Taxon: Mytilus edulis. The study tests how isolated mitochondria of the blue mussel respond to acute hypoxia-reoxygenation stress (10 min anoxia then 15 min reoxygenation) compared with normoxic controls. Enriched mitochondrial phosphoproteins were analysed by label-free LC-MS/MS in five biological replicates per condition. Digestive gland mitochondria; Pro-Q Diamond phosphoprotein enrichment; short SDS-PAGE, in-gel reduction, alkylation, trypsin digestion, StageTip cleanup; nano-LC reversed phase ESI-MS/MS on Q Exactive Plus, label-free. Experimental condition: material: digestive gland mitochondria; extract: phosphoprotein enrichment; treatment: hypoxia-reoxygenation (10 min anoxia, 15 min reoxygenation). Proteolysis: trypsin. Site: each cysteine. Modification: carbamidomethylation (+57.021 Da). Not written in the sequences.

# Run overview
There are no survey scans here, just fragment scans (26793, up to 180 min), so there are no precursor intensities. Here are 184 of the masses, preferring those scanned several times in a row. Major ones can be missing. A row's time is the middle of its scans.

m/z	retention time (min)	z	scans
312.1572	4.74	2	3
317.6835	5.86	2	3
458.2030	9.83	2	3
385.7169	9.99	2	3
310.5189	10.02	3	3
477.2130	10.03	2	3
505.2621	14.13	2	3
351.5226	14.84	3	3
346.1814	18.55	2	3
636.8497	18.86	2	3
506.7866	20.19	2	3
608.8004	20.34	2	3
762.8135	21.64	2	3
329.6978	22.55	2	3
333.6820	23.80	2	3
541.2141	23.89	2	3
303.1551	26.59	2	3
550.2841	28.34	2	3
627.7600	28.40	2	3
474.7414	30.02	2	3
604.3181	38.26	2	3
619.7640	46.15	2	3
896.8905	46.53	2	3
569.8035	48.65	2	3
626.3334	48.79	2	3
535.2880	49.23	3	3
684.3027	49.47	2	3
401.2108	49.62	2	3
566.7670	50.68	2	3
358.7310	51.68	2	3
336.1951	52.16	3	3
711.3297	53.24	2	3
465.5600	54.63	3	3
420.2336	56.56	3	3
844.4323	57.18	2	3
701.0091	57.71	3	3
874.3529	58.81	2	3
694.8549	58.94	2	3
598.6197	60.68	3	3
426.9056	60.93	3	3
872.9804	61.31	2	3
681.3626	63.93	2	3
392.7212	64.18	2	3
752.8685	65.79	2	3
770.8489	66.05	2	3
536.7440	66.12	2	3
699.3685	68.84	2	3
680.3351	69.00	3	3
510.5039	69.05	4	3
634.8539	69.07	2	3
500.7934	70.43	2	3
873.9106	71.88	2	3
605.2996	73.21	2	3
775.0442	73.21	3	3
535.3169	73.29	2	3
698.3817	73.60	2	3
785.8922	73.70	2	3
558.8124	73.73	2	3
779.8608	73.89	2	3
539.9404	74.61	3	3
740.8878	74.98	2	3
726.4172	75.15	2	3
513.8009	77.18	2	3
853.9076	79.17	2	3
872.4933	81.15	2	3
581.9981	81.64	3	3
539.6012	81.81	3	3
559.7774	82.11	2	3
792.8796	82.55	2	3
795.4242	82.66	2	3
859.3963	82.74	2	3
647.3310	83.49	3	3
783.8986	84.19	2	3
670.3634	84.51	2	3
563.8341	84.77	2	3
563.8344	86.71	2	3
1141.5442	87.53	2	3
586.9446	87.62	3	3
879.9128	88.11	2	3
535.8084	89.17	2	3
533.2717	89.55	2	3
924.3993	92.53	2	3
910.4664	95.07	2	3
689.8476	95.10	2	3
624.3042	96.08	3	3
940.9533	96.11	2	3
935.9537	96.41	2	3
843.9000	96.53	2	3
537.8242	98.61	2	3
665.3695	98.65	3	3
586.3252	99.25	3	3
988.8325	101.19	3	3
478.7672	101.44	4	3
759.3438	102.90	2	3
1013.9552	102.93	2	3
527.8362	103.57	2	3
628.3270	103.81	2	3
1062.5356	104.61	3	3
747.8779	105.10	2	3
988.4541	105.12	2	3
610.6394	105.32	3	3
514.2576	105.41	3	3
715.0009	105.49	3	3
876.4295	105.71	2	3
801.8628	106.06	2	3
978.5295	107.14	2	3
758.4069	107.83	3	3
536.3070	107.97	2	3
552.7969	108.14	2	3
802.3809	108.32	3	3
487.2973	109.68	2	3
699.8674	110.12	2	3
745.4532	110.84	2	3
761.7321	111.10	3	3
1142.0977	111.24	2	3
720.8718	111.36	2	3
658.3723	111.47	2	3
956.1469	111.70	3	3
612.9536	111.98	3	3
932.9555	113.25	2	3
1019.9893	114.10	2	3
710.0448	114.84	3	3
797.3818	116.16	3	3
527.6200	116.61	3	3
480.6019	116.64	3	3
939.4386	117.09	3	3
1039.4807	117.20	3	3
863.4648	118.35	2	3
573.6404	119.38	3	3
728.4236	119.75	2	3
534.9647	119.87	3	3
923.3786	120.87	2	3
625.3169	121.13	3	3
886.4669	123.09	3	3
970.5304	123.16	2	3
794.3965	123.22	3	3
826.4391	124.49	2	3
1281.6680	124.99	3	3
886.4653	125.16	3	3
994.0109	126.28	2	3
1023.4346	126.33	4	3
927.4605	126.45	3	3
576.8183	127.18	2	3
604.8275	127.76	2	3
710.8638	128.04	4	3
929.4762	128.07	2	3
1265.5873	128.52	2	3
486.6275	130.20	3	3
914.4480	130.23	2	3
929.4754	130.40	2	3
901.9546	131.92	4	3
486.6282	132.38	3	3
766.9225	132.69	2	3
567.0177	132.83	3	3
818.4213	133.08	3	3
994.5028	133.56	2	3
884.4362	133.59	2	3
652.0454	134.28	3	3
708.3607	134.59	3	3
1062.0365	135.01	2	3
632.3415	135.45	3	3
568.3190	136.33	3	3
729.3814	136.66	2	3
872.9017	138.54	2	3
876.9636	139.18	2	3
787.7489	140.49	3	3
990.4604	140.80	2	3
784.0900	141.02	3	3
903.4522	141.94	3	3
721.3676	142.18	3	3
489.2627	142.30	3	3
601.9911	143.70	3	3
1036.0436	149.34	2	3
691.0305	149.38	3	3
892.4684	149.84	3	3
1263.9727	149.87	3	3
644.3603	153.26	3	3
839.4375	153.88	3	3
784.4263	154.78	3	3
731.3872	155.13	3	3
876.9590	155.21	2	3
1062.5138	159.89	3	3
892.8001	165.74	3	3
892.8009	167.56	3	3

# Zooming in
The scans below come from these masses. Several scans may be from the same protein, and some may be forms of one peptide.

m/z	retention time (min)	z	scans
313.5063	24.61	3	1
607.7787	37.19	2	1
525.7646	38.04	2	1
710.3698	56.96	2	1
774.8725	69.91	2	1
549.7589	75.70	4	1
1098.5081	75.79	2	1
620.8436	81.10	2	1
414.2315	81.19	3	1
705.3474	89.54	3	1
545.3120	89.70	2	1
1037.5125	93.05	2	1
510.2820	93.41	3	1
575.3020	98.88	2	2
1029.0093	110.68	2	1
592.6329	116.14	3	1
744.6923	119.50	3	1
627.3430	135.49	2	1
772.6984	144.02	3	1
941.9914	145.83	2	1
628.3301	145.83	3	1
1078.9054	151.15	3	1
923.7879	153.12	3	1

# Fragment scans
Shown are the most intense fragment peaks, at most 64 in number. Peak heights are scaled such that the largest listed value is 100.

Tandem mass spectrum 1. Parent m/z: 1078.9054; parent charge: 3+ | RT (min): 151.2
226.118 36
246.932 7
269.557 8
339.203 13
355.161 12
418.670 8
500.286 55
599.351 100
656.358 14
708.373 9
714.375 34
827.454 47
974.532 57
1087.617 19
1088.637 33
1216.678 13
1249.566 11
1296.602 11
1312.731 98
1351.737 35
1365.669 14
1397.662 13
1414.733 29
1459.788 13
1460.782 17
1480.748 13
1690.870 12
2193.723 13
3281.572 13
Peptide matches:
1. DKEIGILVNNVGVMYEFPQLFLDVPVER with an M+1 precursor [0.90]
Peak labels:
226.118 b2-H2O
339.203 int(PQL)
355.161 b3-H2O
500.286 y4
599.351 y5
656.358 b6
714.375 y6
827.454 y7
974.532 y8
1087.617 y9
1312.731 y11
1351.737 b13
1459.788 y12
1460.782 y12 iso1

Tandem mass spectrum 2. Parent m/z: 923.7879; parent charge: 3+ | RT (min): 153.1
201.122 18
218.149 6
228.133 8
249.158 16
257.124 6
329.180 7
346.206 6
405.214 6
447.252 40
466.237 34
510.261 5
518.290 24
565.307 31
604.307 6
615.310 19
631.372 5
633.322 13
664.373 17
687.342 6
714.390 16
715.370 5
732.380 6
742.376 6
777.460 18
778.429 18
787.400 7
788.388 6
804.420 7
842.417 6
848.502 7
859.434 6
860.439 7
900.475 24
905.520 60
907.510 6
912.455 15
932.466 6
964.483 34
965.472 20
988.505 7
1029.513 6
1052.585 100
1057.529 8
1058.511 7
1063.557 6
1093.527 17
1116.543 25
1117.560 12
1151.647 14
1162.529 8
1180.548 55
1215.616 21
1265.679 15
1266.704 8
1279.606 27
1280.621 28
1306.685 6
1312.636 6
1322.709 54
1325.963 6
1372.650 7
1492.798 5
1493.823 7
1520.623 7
Peptide matches:
1. TVFDGIVQQSLDSVVSEGEM[+15.9949]LATQAK with an M+1 precursor [0.90]
Peak labels:
201.122 b2
218.149 y2
329.180 y3-NH3
346.206 y3
447.252 y4
518.290 y5
615.310 b6-H2O
631.372 y6
633.322 b6
714.390 b7-H2O
732.380 b7
860.439 b8
900.475 y9-CH4SO
964.483 y9
988.505 b9
1029.513 y10-CH4SO
1057.529 b10-H2O
1058.511 b10-NH3
1093.527 y10
1116.543 y21-NH3(2+)
1162.529 y11-H2O
1180.548 y11
1215.616 y12-CH4SO
1279.606 y12
1372.650 b13-H2O

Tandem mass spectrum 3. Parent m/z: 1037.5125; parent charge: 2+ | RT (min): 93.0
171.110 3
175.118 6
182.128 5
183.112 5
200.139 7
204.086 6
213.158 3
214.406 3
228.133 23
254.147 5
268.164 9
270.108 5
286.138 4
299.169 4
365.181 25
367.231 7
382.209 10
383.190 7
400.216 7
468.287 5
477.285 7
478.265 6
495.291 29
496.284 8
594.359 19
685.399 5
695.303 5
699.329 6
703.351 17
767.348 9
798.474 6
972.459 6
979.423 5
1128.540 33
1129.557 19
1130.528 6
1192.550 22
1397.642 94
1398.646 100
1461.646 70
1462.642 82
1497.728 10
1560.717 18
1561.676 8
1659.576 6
Peptide matches:
1. QVATLVPGDGVGPDMM[+15.9949]NSLR with an M+1 precursor [0.45]
2. QVATLVPGDGVGPDM[+15.9949]MNSLR with an M+1 precursor [0.40]
The peaks do not settle the modification site.
Peak labels, taking the likeliest candidate:
175.118 y1
200.139 a2
228.133 b2
254.147 int(VPG)
270.108 int(PGD)
299.169 b3
367.231 int(LVPG)
382.209 b4-H2O
383.190 b4-NH3
400.216 b4
495.291 b5-H2O
594.359 b6-H2O
703.351 y6-CH4SO
767.348 y6
979.423 y8
1128.540 y11-CH4SO
1192.550 y11
1397.642 y14-CH4SO
1398.646 y14-CH4SO iso1
1461.646 y14
1462.642 y14 iso1
1560.717 y15

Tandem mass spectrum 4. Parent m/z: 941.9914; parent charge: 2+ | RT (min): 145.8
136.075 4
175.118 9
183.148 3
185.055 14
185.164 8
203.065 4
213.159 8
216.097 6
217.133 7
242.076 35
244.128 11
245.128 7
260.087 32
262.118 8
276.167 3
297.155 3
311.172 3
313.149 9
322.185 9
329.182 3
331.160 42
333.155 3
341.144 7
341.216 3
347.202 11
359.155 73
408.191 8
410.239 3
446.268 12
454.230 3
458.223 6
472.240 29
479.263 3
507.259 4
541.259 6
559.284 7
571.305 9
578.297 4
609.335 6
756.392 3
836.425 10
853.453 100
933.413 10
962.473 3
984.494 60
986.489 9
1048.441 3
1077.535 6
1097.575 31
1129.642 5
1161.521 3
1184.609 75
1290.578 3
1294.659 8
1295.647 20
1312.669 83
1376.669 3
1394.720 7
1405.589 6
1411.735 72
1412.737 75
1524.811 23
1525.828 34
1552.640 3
Peptide matches:
1. DSGVIVQSLMPFYVATR [0.99]
Peak labels:
136.075 Imm-Y
175.118 y1
185.055 b2-H2O
185.164 int(VI-CO)
203.065 b2
213.159 int(VI)
216.097 int(QS)
217.133 int(PF-CO)
242.076 b3-H2O
244.128 int(SGV)
245.128 int(PF)
260.087 b3
276.167 y2
311.172 int(QSL-H2O)
329.182 int(QSL)
331.160 a4
341.144 b4-H2O
341.216 int(IVQ)
347.202 y3
359.155 b4
408.191 int(PFY)
446.268 y4
454.230 b5-H2O
472.240 b5
507.259 int(PFYV)
571.305 b6
578.297 int(PFYVA)
609.335 y5
836.425 y7-NH3
853.453 y7
984.494 y8
1097.575 y9
1184.609 y10
1294.659 y11-H2O
1295.647 y11-NH3
1312.669 y11
1394.720 y12-NH3
1411.735 y12
1412.737 y12 iso1
1524.811 y13
1525.828 y13 iso1

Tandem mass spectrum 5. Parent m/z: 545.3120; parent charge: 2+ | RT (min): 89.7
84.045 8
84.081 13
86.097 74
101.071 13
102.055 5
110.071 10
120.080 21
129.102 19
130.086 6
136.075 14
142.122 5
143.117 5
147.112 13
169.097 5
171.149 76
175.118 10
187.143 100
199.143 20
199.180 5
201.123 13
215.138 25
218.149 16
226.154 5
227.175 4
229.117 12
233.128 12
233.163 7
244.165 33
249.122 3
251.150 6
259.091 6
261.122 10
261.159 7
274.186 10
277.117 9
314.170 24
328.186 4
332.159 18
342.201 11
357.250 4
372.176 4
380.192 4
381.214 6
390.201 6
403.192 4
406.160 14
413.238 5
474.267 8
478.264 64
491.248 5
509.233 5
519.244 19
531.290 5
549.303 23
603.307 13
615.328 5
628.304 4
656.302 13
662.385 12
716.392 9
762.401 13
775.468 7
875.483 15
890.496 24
Peptide matches:
1. TIIFEEIPK [0.50]
2. TLIFEEIPK [0.50]
The I/L forms fit the peaks equally well.
Peak labels, taking the likeliest candidate:
84.045 Imm-E-H2O
84.081 Imm-K-NH3
86.097 Imm-L/I
102.055 Imm-E
120.080 Imm-F
129.102 y1-H2O
130.086 y1-NH3
147.112 y1
187.143 a2
215.138 b2
226.154 y2-H2O
244.165 y2
357.250 y3
372.176 int(EEI)
390.201 int(IFE)
406.160 int(FEE)
519.244 int(IFEE)
615.328 y5
762.401 y6
875.483 y7
Probable second peptide in the scan: VVDLLAPYAK (2+, m/z 544.82): b2 199.143, y2 218.149, b3 314.170, y3 381.214, y4 478.264, y5 549.303, y6 662.385, y7 775.468, y8 890.496

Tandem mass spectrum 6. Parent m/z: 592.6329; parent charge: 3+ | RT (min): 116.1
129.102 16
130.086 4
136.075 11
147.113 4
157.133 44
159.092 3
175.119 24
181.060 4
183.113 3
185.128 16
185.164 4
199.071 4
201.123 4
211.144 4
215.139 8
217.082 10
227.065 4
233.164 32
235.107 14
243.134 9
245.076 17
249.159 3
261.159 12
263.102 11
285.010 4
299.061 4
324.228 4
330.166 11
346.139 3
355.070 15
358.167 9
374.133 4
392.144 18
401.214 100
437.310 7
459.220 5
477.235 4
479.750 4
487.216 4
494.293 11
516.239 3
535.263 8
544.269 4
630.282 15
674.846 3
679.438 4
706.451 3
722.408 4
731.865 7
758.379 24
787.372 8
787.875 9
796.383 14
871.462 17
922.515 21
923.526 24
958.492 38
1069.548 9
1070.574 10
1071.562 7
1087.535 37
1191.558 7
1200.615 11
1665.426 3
Peptide matches:
1. ALEDFIESIKNDPER [0.99]
Peak labels:
157.133 a2
175.119 y1
183.113 int(SI-H2O)
185.128 b2
199.071 int(ES-H2O)
201.123 int(SI)
215.139 int(LE-CO)
217.082 int(ES)
227.065 int(ED-H2O)
233.164 int(FI-CO)
235.107 int(DF-CO)
243.134 int(LE)
245.076 int(ED)
261.159 int(FI)
263.102 int(DF)
330.166 int(IES)
374.133 int(EDF-H2O)
392.144 int(EDF)
401.214 y3
477.235 int(FIES)
479.750 y8(2+)
516.239 y4
535.263 y9-H2O(2+)
544.269 y9(2+)
630.282 y5
731.865 y12(2+)
758.379 y6
787.372 y13-H2O(2+)
787.875 y13-NH3(2+)
796.383 y13(2+)
871.462 y7
958.492 y8
1087.535 y9
1200.615 y10

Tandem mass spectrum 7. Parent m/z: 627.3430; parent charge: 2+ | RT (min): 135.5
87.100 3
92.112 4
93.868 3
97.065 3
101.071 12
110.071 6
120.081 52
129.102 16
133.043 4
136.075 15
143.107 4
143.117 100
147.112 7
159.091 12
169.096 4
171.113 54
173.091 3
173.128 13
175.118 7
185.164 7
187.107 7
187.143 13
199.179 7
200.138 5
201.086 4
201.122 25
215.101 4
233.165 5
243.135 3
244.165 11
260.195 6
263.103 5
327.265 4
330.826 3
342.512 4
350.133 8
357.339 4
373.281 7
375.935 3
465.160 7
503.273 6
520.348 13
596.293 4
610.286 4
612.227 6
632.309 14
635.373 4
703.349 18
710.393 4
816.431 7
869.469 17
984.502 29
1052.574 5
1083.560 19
Peptide matches:
1. AVVDSFDFLLK [0.99]
Peak labels:
120.081 Imm-F
129.102 y1-H2O
143.117 a2
147.112 y1
171.113 b2
187.107 int(VD-CO)
215.101 int(VD)
260.195 y2
263.103 int(FD)
350.133 int(DSF)
373.281 y3
465.160 int(DSFD)
520.348 y4
635.373 y5
869.469 y7
984.502 y8
1083.560 y9

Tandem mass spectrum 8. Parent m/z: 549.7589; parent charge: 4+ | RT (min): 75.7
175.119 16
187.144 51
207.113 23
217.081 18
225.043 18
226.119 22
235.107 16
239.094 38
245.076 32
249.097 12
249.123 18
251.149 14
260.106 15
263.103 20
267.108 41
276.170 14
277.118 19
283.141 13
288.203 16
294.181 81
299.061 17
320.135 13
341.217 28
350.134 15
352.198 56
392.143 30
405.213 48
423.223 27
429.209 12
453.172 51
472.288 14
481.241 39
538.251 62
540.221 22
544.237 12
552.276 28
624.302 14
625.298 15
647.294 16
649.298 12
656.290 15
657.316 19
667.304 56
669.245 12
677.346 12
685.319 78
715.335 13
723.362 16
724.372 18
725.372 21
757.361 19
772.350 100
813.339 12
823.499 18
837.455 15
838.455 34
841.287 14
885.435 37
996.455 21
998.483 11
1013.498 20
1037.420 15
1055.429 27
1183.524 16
Peptide matches:
1. TIHEADTDGDKQISFDEFK [0.99]
Peak labels:
187.144 a2
207.113 int(SF-CO)
217.081 int(DT)
235.107 int(SF)
245.076 int(DE)
249.097 int(HE-H2O)
249.123 int(EF-CO)
251.149 int(IH)
263.103 int(FD)
267.108 int(HE)
276.170 y2-H2O
277.118 int(EF)
294.181 y2
350.134 int(SFD)
352.198 b3
392.143 int(FDE)
405.213 y3-H2O
423.223 y3
429.209 int(GDKQ)
453.172 int(HEAD)
481.241 b4
538.251 y4
552.276 b5
647.294 b12-H2O(2+)
649.298 b6-H2O
656.290 b12(2+)
657.316 y11(2+)
667.304 b6
685.319 y5
772.350 y6
885.435 y7
1013.498 y8
1037.420 b10-H2O
1055.429 b10
1183.524 b11

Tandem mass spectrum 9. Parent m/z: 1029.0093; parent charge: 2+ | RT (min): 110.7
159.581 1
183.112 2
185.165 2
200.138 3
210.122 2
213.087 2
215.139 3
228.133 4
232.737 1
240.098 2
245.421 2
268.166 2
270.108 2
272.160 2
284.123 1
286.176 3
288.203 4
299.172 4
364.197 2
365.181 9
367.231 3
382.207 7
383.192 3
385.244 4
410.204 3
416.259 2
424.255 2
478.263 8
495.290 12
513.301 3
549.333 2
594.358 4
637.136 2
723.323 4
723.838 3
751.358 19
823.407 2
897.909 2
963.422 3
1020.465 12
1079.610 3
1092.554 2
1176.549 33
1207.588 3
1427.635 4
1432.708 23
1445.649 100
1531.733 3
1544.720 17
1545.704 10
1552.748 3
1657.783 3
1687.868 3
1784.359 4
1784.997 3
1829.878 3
Peptide matches:
1. QVATLVPGDGVGPDMMNSLR [0.99]
Peak labels:
200.138 a2
210.122 b2-H2O
213.087 int(PD)
215.139 int(TL)
228.133 b2
268.166 int(ATL-H2O)
270.108 int(PGD)
272.160 int(VAT)
286.176 int(ATL)
288.203 y2
299.172 b3
367.231 int(LVPG)
382.207 b4-H2O
383.192 b4-NH3
385.244 int(VATL)
495.290 b5-H2O
513.301 b5
594.358 b6-H2O
723.323 y14(2+)
751.358 y6
963.422 y8
1020.465 y9
1176.549 y11
1427.635 y14-H2O
1445.649 y14
1544.720 y15
1657.783 y16
1829.878 y18

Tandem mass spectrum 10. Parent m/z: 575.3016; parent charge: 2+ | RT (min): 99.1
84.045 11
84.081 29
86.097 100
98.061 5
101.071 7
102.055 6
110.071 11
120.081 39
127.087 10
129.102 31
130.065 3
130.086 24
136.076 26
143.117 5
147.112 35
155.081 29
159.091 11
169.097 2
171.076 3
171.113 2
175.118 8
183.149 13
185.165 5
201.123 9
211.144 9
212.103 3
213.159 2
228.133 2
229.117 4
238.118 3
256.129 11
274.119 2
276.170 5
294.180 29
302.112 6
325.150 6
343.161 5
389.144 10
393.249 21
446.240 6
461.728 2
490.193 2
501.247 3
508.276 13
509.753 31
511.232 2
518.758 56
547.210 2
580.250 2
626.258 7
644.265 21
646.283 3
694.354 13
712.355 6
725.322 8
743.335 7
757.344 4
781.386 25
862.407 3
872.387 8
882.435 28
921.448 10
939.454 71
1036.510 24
Peptide matches:
1. IPGTSWDVFK [0.99]
Peak labels:
84.081 Imm-K-NH3
86.097 Imm-L/I
120.081 Imm-F
127.087 int(PG-CO)
129.102 y1-H2O
130.086 y1-NH3
147.112 y1
155.081 int(PG)
159.091 Imm-W
183.149 a2
211.144 b2
238.118 int(PGT-H2O)
256.129 int(PGT)
274.119 int(SW)
276.170 y2-H2O
294.180 y2
302.112 int(WD)
343.161 int(PGTS)
389.144 int(SWD)
393.249 y3
490.193 int(TSWD)
508.276 y4
509.753 y9-H2O(2+)
518.758 y9(2+)
644.265 int(PGTSWD)
694.354 y5
757.344 b7
781.386 y6
882.435 y7
921.448 y8-H2O
939.454 y8
1036.510 y9

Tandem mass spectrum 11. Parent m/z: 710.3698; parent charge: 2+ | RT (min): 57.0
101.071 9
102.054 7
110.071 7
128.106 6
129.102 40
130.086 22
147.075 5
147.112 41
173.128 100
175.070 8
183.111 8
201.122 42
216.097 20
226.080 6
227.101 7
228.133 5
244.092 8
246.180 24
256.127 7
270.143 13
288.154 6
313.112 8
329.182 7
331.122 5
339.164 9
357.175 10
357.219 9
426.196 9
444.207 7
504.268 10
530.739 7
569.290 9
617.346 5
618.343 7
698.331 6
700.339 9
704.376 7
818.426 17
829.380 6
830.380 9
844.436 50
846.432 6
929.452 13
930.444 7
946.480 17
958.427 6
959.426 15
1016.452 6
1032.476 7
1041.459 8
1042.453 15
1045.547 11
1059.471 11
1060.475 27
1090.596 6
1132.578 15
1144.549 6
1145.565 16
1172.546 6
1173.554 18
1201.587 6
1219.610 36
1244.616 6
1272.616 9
Peptide matches:
1. ISSSSLPETQIEK with an M+1 precursor [0.70]
Peak labels:
101.071 Imm-Q
102.054 Imm-E
129.102 y1-H2O
130.086 y1-NH3
147.112 y1
173.128 a2
183.111 b2-H2O
201.122 b2
270.143 b3-H2O
288.154 b3
357.175 b4-H2O
444.207 b5-H2O
569.290 int(PETQI)
618.343 y5
698.331 int(PETQIE)
844.436 y7
1201.587 y11-NH3
1272.616 b12

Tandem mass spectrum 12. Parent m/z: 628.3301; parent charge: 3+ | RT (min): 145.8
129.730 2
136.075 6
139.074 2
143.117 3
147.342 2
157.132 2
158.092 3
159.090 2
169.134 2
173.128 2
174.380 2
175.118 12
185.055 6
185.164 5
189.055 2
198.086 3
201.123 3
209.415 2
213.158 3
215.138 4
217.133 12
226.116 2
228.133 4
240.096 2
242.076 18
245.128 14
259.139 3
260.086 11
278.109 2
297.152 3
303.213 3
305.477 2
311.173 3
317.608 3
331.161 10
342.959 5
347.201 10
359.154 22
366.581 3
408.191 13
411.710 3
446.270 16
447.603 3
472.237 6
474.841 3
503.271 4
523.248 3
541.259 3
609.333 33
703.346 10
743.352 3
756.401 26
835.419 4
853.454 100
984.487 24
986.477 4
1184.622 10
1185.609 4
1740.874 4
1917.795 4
The same neutral mass as scan 4, at another charge and at about the same time. Recurring here: scan 4's b4, b5, y1, y3, y4, y5, y7 and y8.
Peptide matches:
1. DSGVIVQSLMPFYVATR [0.99]
Peak labels:
136.075 Imm-Y
158.092 y1-NH3
173.128 int(SL-CO)
175.118 y1
185.055 b2-H2O
185.164 int(VI-CO)
201.123 int(SL)
213.158 int(VI)
217.133 int(PF-CO)
228.133 int(VQ)
242.076 b3-H2O
245.128 int(PF)
259.139 y2-NH3
260.086 b3
331.161 a4
347.201 y3
359.154 b4
408.191 int(PFY)
446.270 y4
472.237 b5
609.333 y5
756.401 y6
853.454 y7
984.487 y8

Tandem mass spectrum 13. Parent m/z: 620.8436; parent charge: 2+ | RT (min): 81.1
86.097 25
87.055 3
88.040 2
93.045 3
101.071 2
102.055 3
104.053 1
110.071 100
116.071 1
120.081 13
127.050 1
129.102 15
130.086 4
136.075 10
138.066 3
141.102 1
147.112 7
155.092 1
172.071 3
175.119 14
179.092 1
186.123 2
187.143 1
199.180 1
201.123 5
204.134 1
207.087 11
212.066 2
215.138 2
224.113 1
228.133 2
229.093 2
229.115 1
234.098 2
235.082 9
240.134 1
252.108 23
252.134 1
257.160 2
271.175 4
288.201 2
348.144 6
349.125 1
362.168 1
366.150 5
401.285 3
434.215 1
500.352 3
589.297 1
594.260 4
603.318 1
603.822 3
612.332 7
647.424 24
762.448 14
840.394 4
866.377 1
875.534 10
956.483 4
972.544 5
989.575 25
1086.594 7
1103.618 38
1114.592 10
Peptide matches:
1. HNNLDFVIIR [0.99]
Peak labels:
86.097 Imm-L/I
87.055 Imm-N
88.040 Imm-D
110.071 Imm-H
120.081 Imm-F
175.119 y1
224.113 a2
228.133 int(NL)
229.093 int(NN)
234.098 b2-H2O
235.082 b2-NH3
252.108 b2
271.175 y2-NH3
288.201 y2
348.144 b3-H2O
349.125 b3-NH3
362.168 b6-H2O(2+)
366.150 b3
401.285 y3
500.352 y4
594.260 b5
612.332 p-NH3(2+)
647.424 y5
762.448 y6
840.394 b7
875.534 y7
972.544 y8-NH3
989.575 y8
1086.594 y9-NH3
1103.618 y9

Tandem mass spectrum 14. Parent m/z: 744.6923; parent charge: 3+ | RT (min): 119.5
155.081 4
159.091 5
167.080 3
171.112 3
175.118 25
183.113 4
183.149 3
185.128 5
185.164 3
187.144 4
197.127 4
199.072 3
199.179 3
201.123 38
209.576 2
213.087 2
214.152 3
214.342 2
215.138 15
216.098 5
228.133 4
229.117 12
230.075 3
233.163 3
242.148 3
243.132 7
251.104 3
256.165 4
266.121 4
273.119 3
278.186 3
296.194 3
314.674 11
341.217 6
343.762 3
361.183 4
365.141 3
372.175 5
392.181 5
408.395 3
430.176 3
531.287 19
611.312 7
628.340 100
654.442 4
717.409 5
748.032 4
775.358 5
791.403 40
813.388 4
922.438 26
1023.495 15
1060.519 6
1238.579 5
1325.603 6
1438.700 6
Peptide matches: unknown

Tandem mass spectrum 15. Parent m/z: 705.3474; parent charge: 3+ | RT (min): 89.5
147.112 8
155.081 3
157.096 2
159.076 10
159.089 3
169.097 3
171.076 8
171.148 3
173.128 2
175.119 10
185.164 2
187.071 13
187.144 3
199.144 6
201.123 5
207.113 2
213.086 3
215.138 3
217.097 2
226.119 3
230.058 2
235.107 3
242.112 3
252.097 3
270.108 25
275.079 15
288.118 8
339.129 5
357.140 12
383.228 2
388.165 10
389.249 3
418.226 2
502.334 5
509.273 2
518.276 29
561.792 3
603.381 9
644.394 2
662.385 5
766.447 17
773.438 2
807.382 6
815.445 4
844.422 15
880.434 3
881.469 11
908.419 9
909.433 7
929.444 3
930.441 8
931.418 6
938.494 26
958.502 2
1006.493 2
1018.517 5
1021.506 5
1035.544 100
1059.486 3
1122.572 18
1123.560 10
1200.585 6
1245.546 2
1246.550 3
Peptide matches: no confident match

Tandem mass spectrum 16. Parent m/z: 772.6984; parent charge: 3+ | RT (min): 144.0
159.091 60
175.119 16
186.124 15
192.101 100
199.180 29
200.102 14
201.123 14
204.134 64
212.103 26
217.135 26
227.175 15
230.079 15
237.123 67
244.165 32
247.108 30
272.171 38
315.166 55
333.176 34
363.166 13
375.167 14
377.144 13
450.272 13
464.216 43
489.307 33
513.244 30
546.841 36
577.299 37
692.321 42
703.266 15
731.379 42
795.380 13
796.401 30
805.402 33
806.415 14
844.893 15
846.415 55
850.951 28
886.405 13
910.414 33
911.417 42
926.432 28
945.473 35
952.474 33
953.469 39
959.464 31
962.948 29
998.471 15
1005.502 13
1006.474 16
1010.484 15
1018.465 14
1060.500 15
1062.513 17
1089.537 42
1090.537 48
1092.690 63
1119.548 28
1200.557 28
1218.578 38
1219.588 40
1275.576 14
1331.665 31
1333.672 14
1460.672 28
Peptide matches:
1. YTQAYNNELEHFLDIMEGK with an M+1 precursor [0.99]
Peak labels:
186.124 y2-H2O
204.134 y2
237.123 a2
247.108 b2-H2O
315.166 y3-H2O
333.176 y3
363.166 int(QAY)
375.167 b3-H2O
464.216 b4
513.244 int(HFLD)
577.299 y5
692.321 y6
805.402 y7
844.893 y14(2+)
926.432 b15(2+)
952.474 y8
953.469 y8 iso1
1089.537 y9
1090.537 y9 iso1
1200.557 y10-H2O
1218.578 y10
1219.588 y10 iso1
1331.665 y11

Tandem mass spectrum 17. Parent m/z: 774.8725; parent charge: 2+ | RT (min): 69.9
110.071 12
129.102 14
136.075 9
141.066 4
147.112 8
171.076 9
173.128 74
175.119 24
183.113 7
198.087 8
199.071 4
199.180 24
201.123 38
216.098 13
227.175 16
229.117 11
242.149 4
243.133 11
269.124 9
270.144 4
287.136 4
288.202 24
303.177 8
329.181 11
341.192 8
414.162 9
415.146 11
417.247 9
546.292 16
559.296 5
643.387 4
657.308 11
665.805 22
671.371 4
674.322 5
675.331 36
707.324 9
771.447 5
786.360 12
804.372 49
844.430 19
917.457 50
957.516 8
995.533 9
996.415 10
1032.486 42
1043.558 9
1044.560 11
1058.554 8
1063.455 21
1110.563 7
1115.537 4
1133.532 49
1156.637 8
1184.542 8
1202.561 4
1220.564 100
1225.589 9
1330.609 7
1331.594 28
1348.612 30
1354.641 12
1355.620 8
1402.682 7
Peptide matches:
1. VETCTIAVDFAHGK with an M+1 precursor [0.80]
Peak labels:
110.071 Imm-H
129.102 y1-H2O
147.112 y1
201.123 a2
229.117 b2
341.192 y3
559.296 y5
674.322 y6
675.331 y6 iso1
844.430 y8
957.516 y9
1058.554 y10

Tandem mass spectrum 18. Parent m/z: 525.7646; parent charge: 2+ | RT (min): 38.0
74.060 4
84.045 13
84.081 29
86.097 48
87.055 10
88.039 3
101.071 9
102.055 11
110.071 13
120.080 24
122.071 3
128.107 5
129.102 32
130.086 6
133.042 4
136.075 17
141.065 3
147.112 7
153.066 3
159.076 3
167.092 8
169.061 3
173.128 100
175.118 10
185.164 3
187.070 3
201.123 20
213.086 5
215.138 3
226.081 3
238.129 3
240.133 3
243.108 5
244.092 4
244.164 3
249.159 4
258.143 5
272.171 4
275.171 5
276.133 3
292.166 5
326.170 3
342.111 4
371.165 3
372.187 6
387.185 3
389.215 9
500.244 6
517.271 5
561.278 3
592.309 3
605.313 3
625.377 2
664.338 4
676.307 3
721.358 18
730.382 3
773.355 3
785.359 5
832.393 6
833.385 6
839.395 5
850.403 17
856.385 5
Peptide matches:
1. SLEGFQNQK [0.99]
Peak labels:
84.045 Imm-E-H2O
84.081 Imm-K-NH3
86.097 Imm-L/I
87.055 Imm-N
101.071 Imm-Q
102.055 Imm-E
120.080 Imm-F
129.102 y1-H2O
130.086 y1-NH3
147.112 y1
159.076 int(EG-CO)
169.061 int(EG-H2O)
173.128 a2
187.070 int(EG)
201.123 b2
243.108 int(QN)
258.143 y2-NH3
275.171 y2
276.133 int(FQ)
371.165 int(QNQ)
372.187 y3-NH3
387.185 b4
389.215 y3
500.244 y4-NH3
517.271 y4
664.338 y5
721.358 y6
832.393 y7-H2O
833.385 y7-NH3
850.403 y7

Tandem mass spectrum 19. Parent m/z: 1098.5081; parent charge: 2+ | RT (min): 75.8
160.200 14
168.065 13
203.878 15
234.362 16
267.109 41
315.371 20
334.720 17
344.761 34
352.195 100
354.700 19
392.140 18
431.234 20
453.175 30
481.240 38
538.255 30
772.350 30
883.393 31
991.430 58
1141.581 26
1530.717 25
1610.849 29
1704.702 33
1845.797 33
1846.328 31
Same neutral mass as scan 8, in a different charge state and at about the same time. Shared peaks include scan 8's b3, b4, y4 and y6.
Peptide matches:
1. TIHEADTDGDKQISFDEFK [0.90]
Peak labels:
267.109 int(HE)
352.195 b3
453.175 int(HEAD)
481.240 b4
538.255 y4
772.350 y6
883.393 b8
991.430 y17(2+)
1141.581 y9

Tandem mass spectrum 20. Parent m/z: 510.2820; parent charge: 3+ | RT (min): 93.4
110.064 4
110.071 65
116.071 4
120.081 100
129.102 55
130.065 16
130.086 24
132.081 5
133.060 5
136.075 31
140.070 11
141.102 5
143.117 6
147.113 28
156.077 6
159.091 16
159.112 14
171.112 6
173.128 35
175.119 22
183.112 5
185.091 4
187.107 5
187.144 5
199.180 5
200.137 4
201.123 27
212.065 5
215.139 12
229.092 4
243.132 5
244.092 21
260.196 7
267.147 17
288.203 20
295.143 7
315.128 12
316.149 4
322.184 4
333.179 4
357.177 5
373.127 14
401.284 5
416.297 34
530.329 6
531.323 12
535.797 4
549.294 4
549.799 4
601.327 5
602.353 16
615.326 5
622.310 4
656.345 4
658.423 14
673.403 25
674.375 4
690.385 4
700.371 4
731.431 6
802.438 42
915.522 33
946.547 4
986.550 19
Peptide matches:
1. VSLDQALEAADIRK [0.99]
Peak labels:
129.102 y1-H2O
130.086 y1-NH3
147.113 y1
159.112 a2
187.107 b2
200.137 y3-NH3(2+)
315.128 int(DQA)
316.149 int(SLD)
357.177 int(LDQ)
416.297 y3
531.323 y4
549.294 y10-NH3(2+)
549.799 y10-NH3(2+) iso1
602.353 y5
615.326 y11(2+)
673.403 y6
802.438 y7
915.522 y8
986.550 y9

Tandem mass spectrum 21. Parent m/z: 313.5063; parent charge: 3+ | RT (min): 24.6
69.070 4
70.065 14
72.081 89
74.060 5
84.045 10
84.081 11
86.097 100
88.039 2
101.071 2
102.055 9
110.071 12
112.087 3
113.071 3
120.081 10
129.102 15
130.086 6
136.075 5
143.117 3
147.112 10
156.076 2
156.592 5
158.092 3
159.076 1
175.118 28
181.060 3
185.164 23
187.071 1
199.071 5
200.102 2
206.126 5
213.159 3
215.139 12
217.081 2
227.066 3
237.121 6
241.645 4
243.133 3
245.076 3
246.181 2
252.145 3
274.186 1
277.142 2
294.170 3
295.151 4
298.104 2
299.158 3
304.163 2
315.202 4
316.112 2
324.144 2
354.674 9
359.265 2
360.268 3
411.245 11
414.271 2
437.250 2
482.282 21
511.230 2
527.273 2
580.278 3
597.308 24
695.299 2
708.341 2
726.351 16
Peptide matches:
1. VIEDAVHR [0.99]
Peak labels:
72.081 Imm-V
84.045 Imm-E-H2O
86.097 Imm-L/I
88.039 Imm-D
102.055 Imm-E
110.071 Imm-H
112.087 Imm-R-NH3
156.592 y2(2+)
158.092 y1-NH3
159.076 int(DA-CO)
175.118 y1
185.164 a2
187.071 int(DA)
206.126 y3(2+)
213.159 b2
215.139 int(IE-CO)
217.081 int(ED-CO)
227.066 int(ED-H2O)
241.645 y4(2+)
243.133 int(IE)
245.076 int(ED)
295.151 y2-NH3
298.104 int(EDA-H2O)
299.158 y5(2+)
316.112 int(EDA)
354.674 y6-H2O(2+)
411.245 y3
482.282 y4
580.278 y5-NH3
597.308 y5
708.341 y6-H2O
726.351 y6

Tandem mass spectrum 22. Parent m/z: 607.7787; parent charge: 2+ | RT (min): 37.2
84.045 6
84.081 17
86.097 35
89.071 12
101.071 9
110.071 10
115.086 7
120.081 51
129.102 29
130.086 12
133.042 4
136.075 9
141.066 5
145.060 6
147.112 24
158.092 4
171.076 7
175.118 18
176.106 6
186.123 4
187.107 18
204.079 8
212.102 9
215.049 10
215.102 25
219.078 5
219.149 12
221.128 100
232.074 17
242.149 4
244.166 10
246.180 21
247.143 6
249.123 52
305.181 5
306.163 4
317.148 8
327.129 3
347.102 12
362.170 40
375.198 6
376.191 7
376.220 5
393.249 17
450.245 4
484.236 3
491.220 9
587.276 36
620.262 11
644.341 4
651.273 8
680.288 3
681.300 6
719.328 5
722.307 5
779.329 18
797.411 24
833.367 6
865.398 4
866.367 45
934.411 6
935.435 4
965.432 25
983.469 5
Peptide matches:
1. TFVSGACDASAK with an M+1 precursor [0.90]
Peak labels:
84.081 Imm-K-NH3
120.081 Imm-F
129.102 y1-H2O
130.086 y1-NH3
133.042 Imm-C(cam)
147.112 y1
221.128 a2
249.123 b2
305.181 y3
347.102 int(ACD)
376.220 y4
651.273 y6
722.307 y7
779.329 y8
866.367 y9
965.432 y10

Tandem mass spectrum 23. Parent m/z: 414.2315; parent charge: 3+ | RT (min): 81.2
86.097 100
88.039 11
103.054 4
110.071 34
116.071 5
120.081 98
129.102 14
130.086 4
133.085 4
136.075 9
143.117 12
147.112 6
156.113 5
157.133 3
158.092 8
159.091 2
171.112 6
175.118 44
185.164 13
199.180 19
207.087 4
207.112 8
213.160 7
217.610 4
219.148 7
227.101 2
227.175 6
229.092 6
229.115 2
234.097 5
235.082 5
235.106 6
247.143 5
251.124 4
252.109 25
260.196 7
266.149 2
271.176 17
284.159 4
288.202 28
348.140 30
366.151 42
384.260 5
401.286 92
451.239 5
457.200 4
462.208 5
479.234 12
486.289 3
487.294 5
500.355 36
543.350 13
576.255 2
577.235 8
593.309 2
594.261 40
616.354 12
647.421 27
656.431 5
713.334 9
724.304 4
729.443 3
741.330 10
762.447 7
Same neutral mass as scan 13, in a different charge state and at about the same time. The peaks in common include that scan's b3, b5, y1, y2, y3, y4, y5 and y6.
Peptide matches:
1. HNNLDFVIIR [0.99]
Peak labels:
86.097 Imm-L/I
88.039 Imm-D
110.071 Imm-H
120.081 Imm-F
158.092 y1-NH3
175.118 y1
185.164 int(VI-CO)
199.180 int(II-CO)
213.160 int(VI)
219.148 int(FV-CO)
227.175 int(II)
229.092 int(NN)
229.115 int(LD)
234.097 b2-H2O
235.082 b2-NH3
247.143 int(FV)
252.109 b2
271.176 y2-NH3
288.202 y2
348.140 b3-H2O
366.151 b3
384.260 y3-NH3
401.286 y3
451.239 a4
457.200 int(NNLD)
462.208 b4-NH3
479.234 b4
486.289 y8-H2O(2+)
500.355 y4
576.255 b5-H2O
577.235 b5-NH3
594.261 b5
647.421 y5
713.334 a6
724.304 b6-NH3
741.330 b6
762.447 y6

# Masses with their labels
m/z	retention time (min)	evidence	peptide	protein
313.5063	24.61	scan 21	VIEDAVHR	Isocitrate dehydrogenase [NAD] subunit, mitochondrial (A0A8S3Q4Y3)
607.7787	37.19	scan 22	TFVSGACDASAK with an M+1 precursor	Guanine nucleotide-binding protein subunit beta (A0A8S3TNI9)
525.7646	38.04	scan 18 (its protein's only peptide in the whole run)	SLEGFQNQK	Enoyl-[acyl-carrier-protein] reductase, mitochondrial (A0A8S3TP93) (rests on one peptide)
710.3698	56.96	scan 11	ISSSSLPETQIEK with an M+1 precursor (uncertain)	von Willebrand factor A domain-containing protein 8 (A0A8S3S2G1), if the peptide is right
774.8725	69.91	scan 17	VETCTIAVDFAHGK with an M+1 precursor (uncertain)	Hydroxysteroid dehydrogenase-like protein 1,Very-long-chain 3-oxoacyl-CoA reductase,Very-long-chain 3-oxoacyl-CoA reductase-B,Inactive hydroxysteroid dehydrogenase-like protein 1 (A0A8S3T7W0), if the peptide is right
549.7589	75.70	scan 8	TIHEADTDGDKQISFDEFK	Sulfhydryl light chain (A0A8S3R2S6)
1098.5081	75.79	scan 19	TIHEADTDGDKQISFDEFK	Sulfhydryl light chain (A0A8S3R2S6)
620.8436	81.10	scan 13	HNNLDFVIIR	Isocitrate dehydrogenase [NAD] subunit, mitochondrial (A0A8S3Q4Y3)
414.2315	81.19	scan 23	HNNLDFVIIR	Isocitrate dehydrogenase [NAD] subunit, mitochondrial (A0A8S3Q4Y3)
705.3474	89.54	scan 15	unlabelled	-
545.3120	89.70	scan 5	TIIFEEIPK (I or L uncertain)	Uncharacterized protein (A0A8S3U866)
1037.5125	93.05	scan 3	QVATLVPGDGVGPDMM[+15.9949]NSLR with an M+1 precursor (site uncertain)	Isocitrate dehydrogenase [NAD] subunit, mitochondrial (A0A8S3Q4Y3)
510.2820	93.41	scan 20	VSLDQALEAADIRK	von Willebrand factor A domain-containing protein 8 (A0A8S3S2G1)
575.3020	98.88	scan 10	IPGTSWDVFK	SERINC1_3 (A0A8S3TMB9)
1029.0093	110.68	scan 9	QVATLVPGDGVGPDMMNSLR	Isocitrate dehydrogenase [NAD] subunit, mitochondrial (A0A8S3Q4Y3)
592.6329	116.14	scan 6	ALEDFIESIKNDPER	Exocyst complex component 7 (A0A8S3UAF4)
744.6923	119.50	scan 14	unlabelled	-
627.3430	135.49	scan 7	AVVDSFDFLLK	Hydroxysteroid dehydrogenase-like protein 1,Very-long-chain 3-oxoacyl-CoA reductase,Very-long-chain 3-oxoacyl-CoA reductase-B,Inactive hydroxysteroid dehydrogenase-like protein 1 (A0A8S3T7W0)
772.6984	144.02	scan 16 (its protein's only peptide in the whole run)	YTQAYNNELEHFLDIMEGK with an M+1 precursor	IolG (A0A8S3V0P9) (rests on one peptide)
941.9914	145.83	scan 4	DSGVIVQSLMPFYVATR	Hydroxysteroid dehydrogenase-like protein 1,Very-long-chain 3-oxoacyl-CoA reductase,Very-long-chain 3-oxoacyl-CoA reductase-B,Inactive hydroxysteroid dehydrogenase-like protein 1 (A0A8S3T7W0)
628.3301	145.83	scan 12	DSGVIVQSLMPFYVATR	Hydroxysteroid dehydrogenase-like protein 1,Very-long-chain 3-oxoacyl-CoA reductase,Very-long-chain 3-oxoacyl-CoA reductase-B,Inactive hydroxysteroid dehydrogenase-like protein 1 (A0A8S3T7W0)
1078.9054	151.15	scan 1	DKEIGILVNNVGVMYEFPQLFLDVPVER with an M+1 precursor	Hydroxysteroid dehydrogenase-like protein 1,Very-long-chain 3-oxoacyl-CoA reductase,Very-long-chain 3-oxoacyl-CoA reductase-B,Inactive hydroxysteroid dehydrogenase-like protein 1 (A0A8S3T7W0)
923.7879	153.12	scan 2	TVFDGIVQQSLDSVVSEGEM[+15.9949]LATQAK with an M+1 precursor	Exocyst complex component 7 (A0A8S3UAF4)

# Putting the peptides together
- Scans 1, 4, 7 and 12: 3 peptides of Hydroxysteroid dehydrogenase-like protein 1,Very-long-chain 3-oxoacyl-CoA reductase,Very-long-chain 3-oxoacyl-CoA reductase-B,Inactive hydroxysteroid dehydrogenase-like protein 1 (MEDL_39692, A0A8S3T7W0). These scans cover residues 2-12, 142-169 and 276-292 of its 386 residues. Scan 17 may belong here too.
- Scans 2 and 6: 2 peptides of Exocyst complex component 7 (MEDL_54941, A0A8S3UAF4). These scans cover residues 320-345 and 411-425 of its 689 residues.
- Scans 3, 9, 13, 21 and 23: 3 peptides of Isocitrate dehydrogenase [NAD] subunit, mitochondrial (MEDL_6289, A0A8S3Q4Y3). These scans cover residues 51-70, 157-166 and 346-353 of its 385 residues.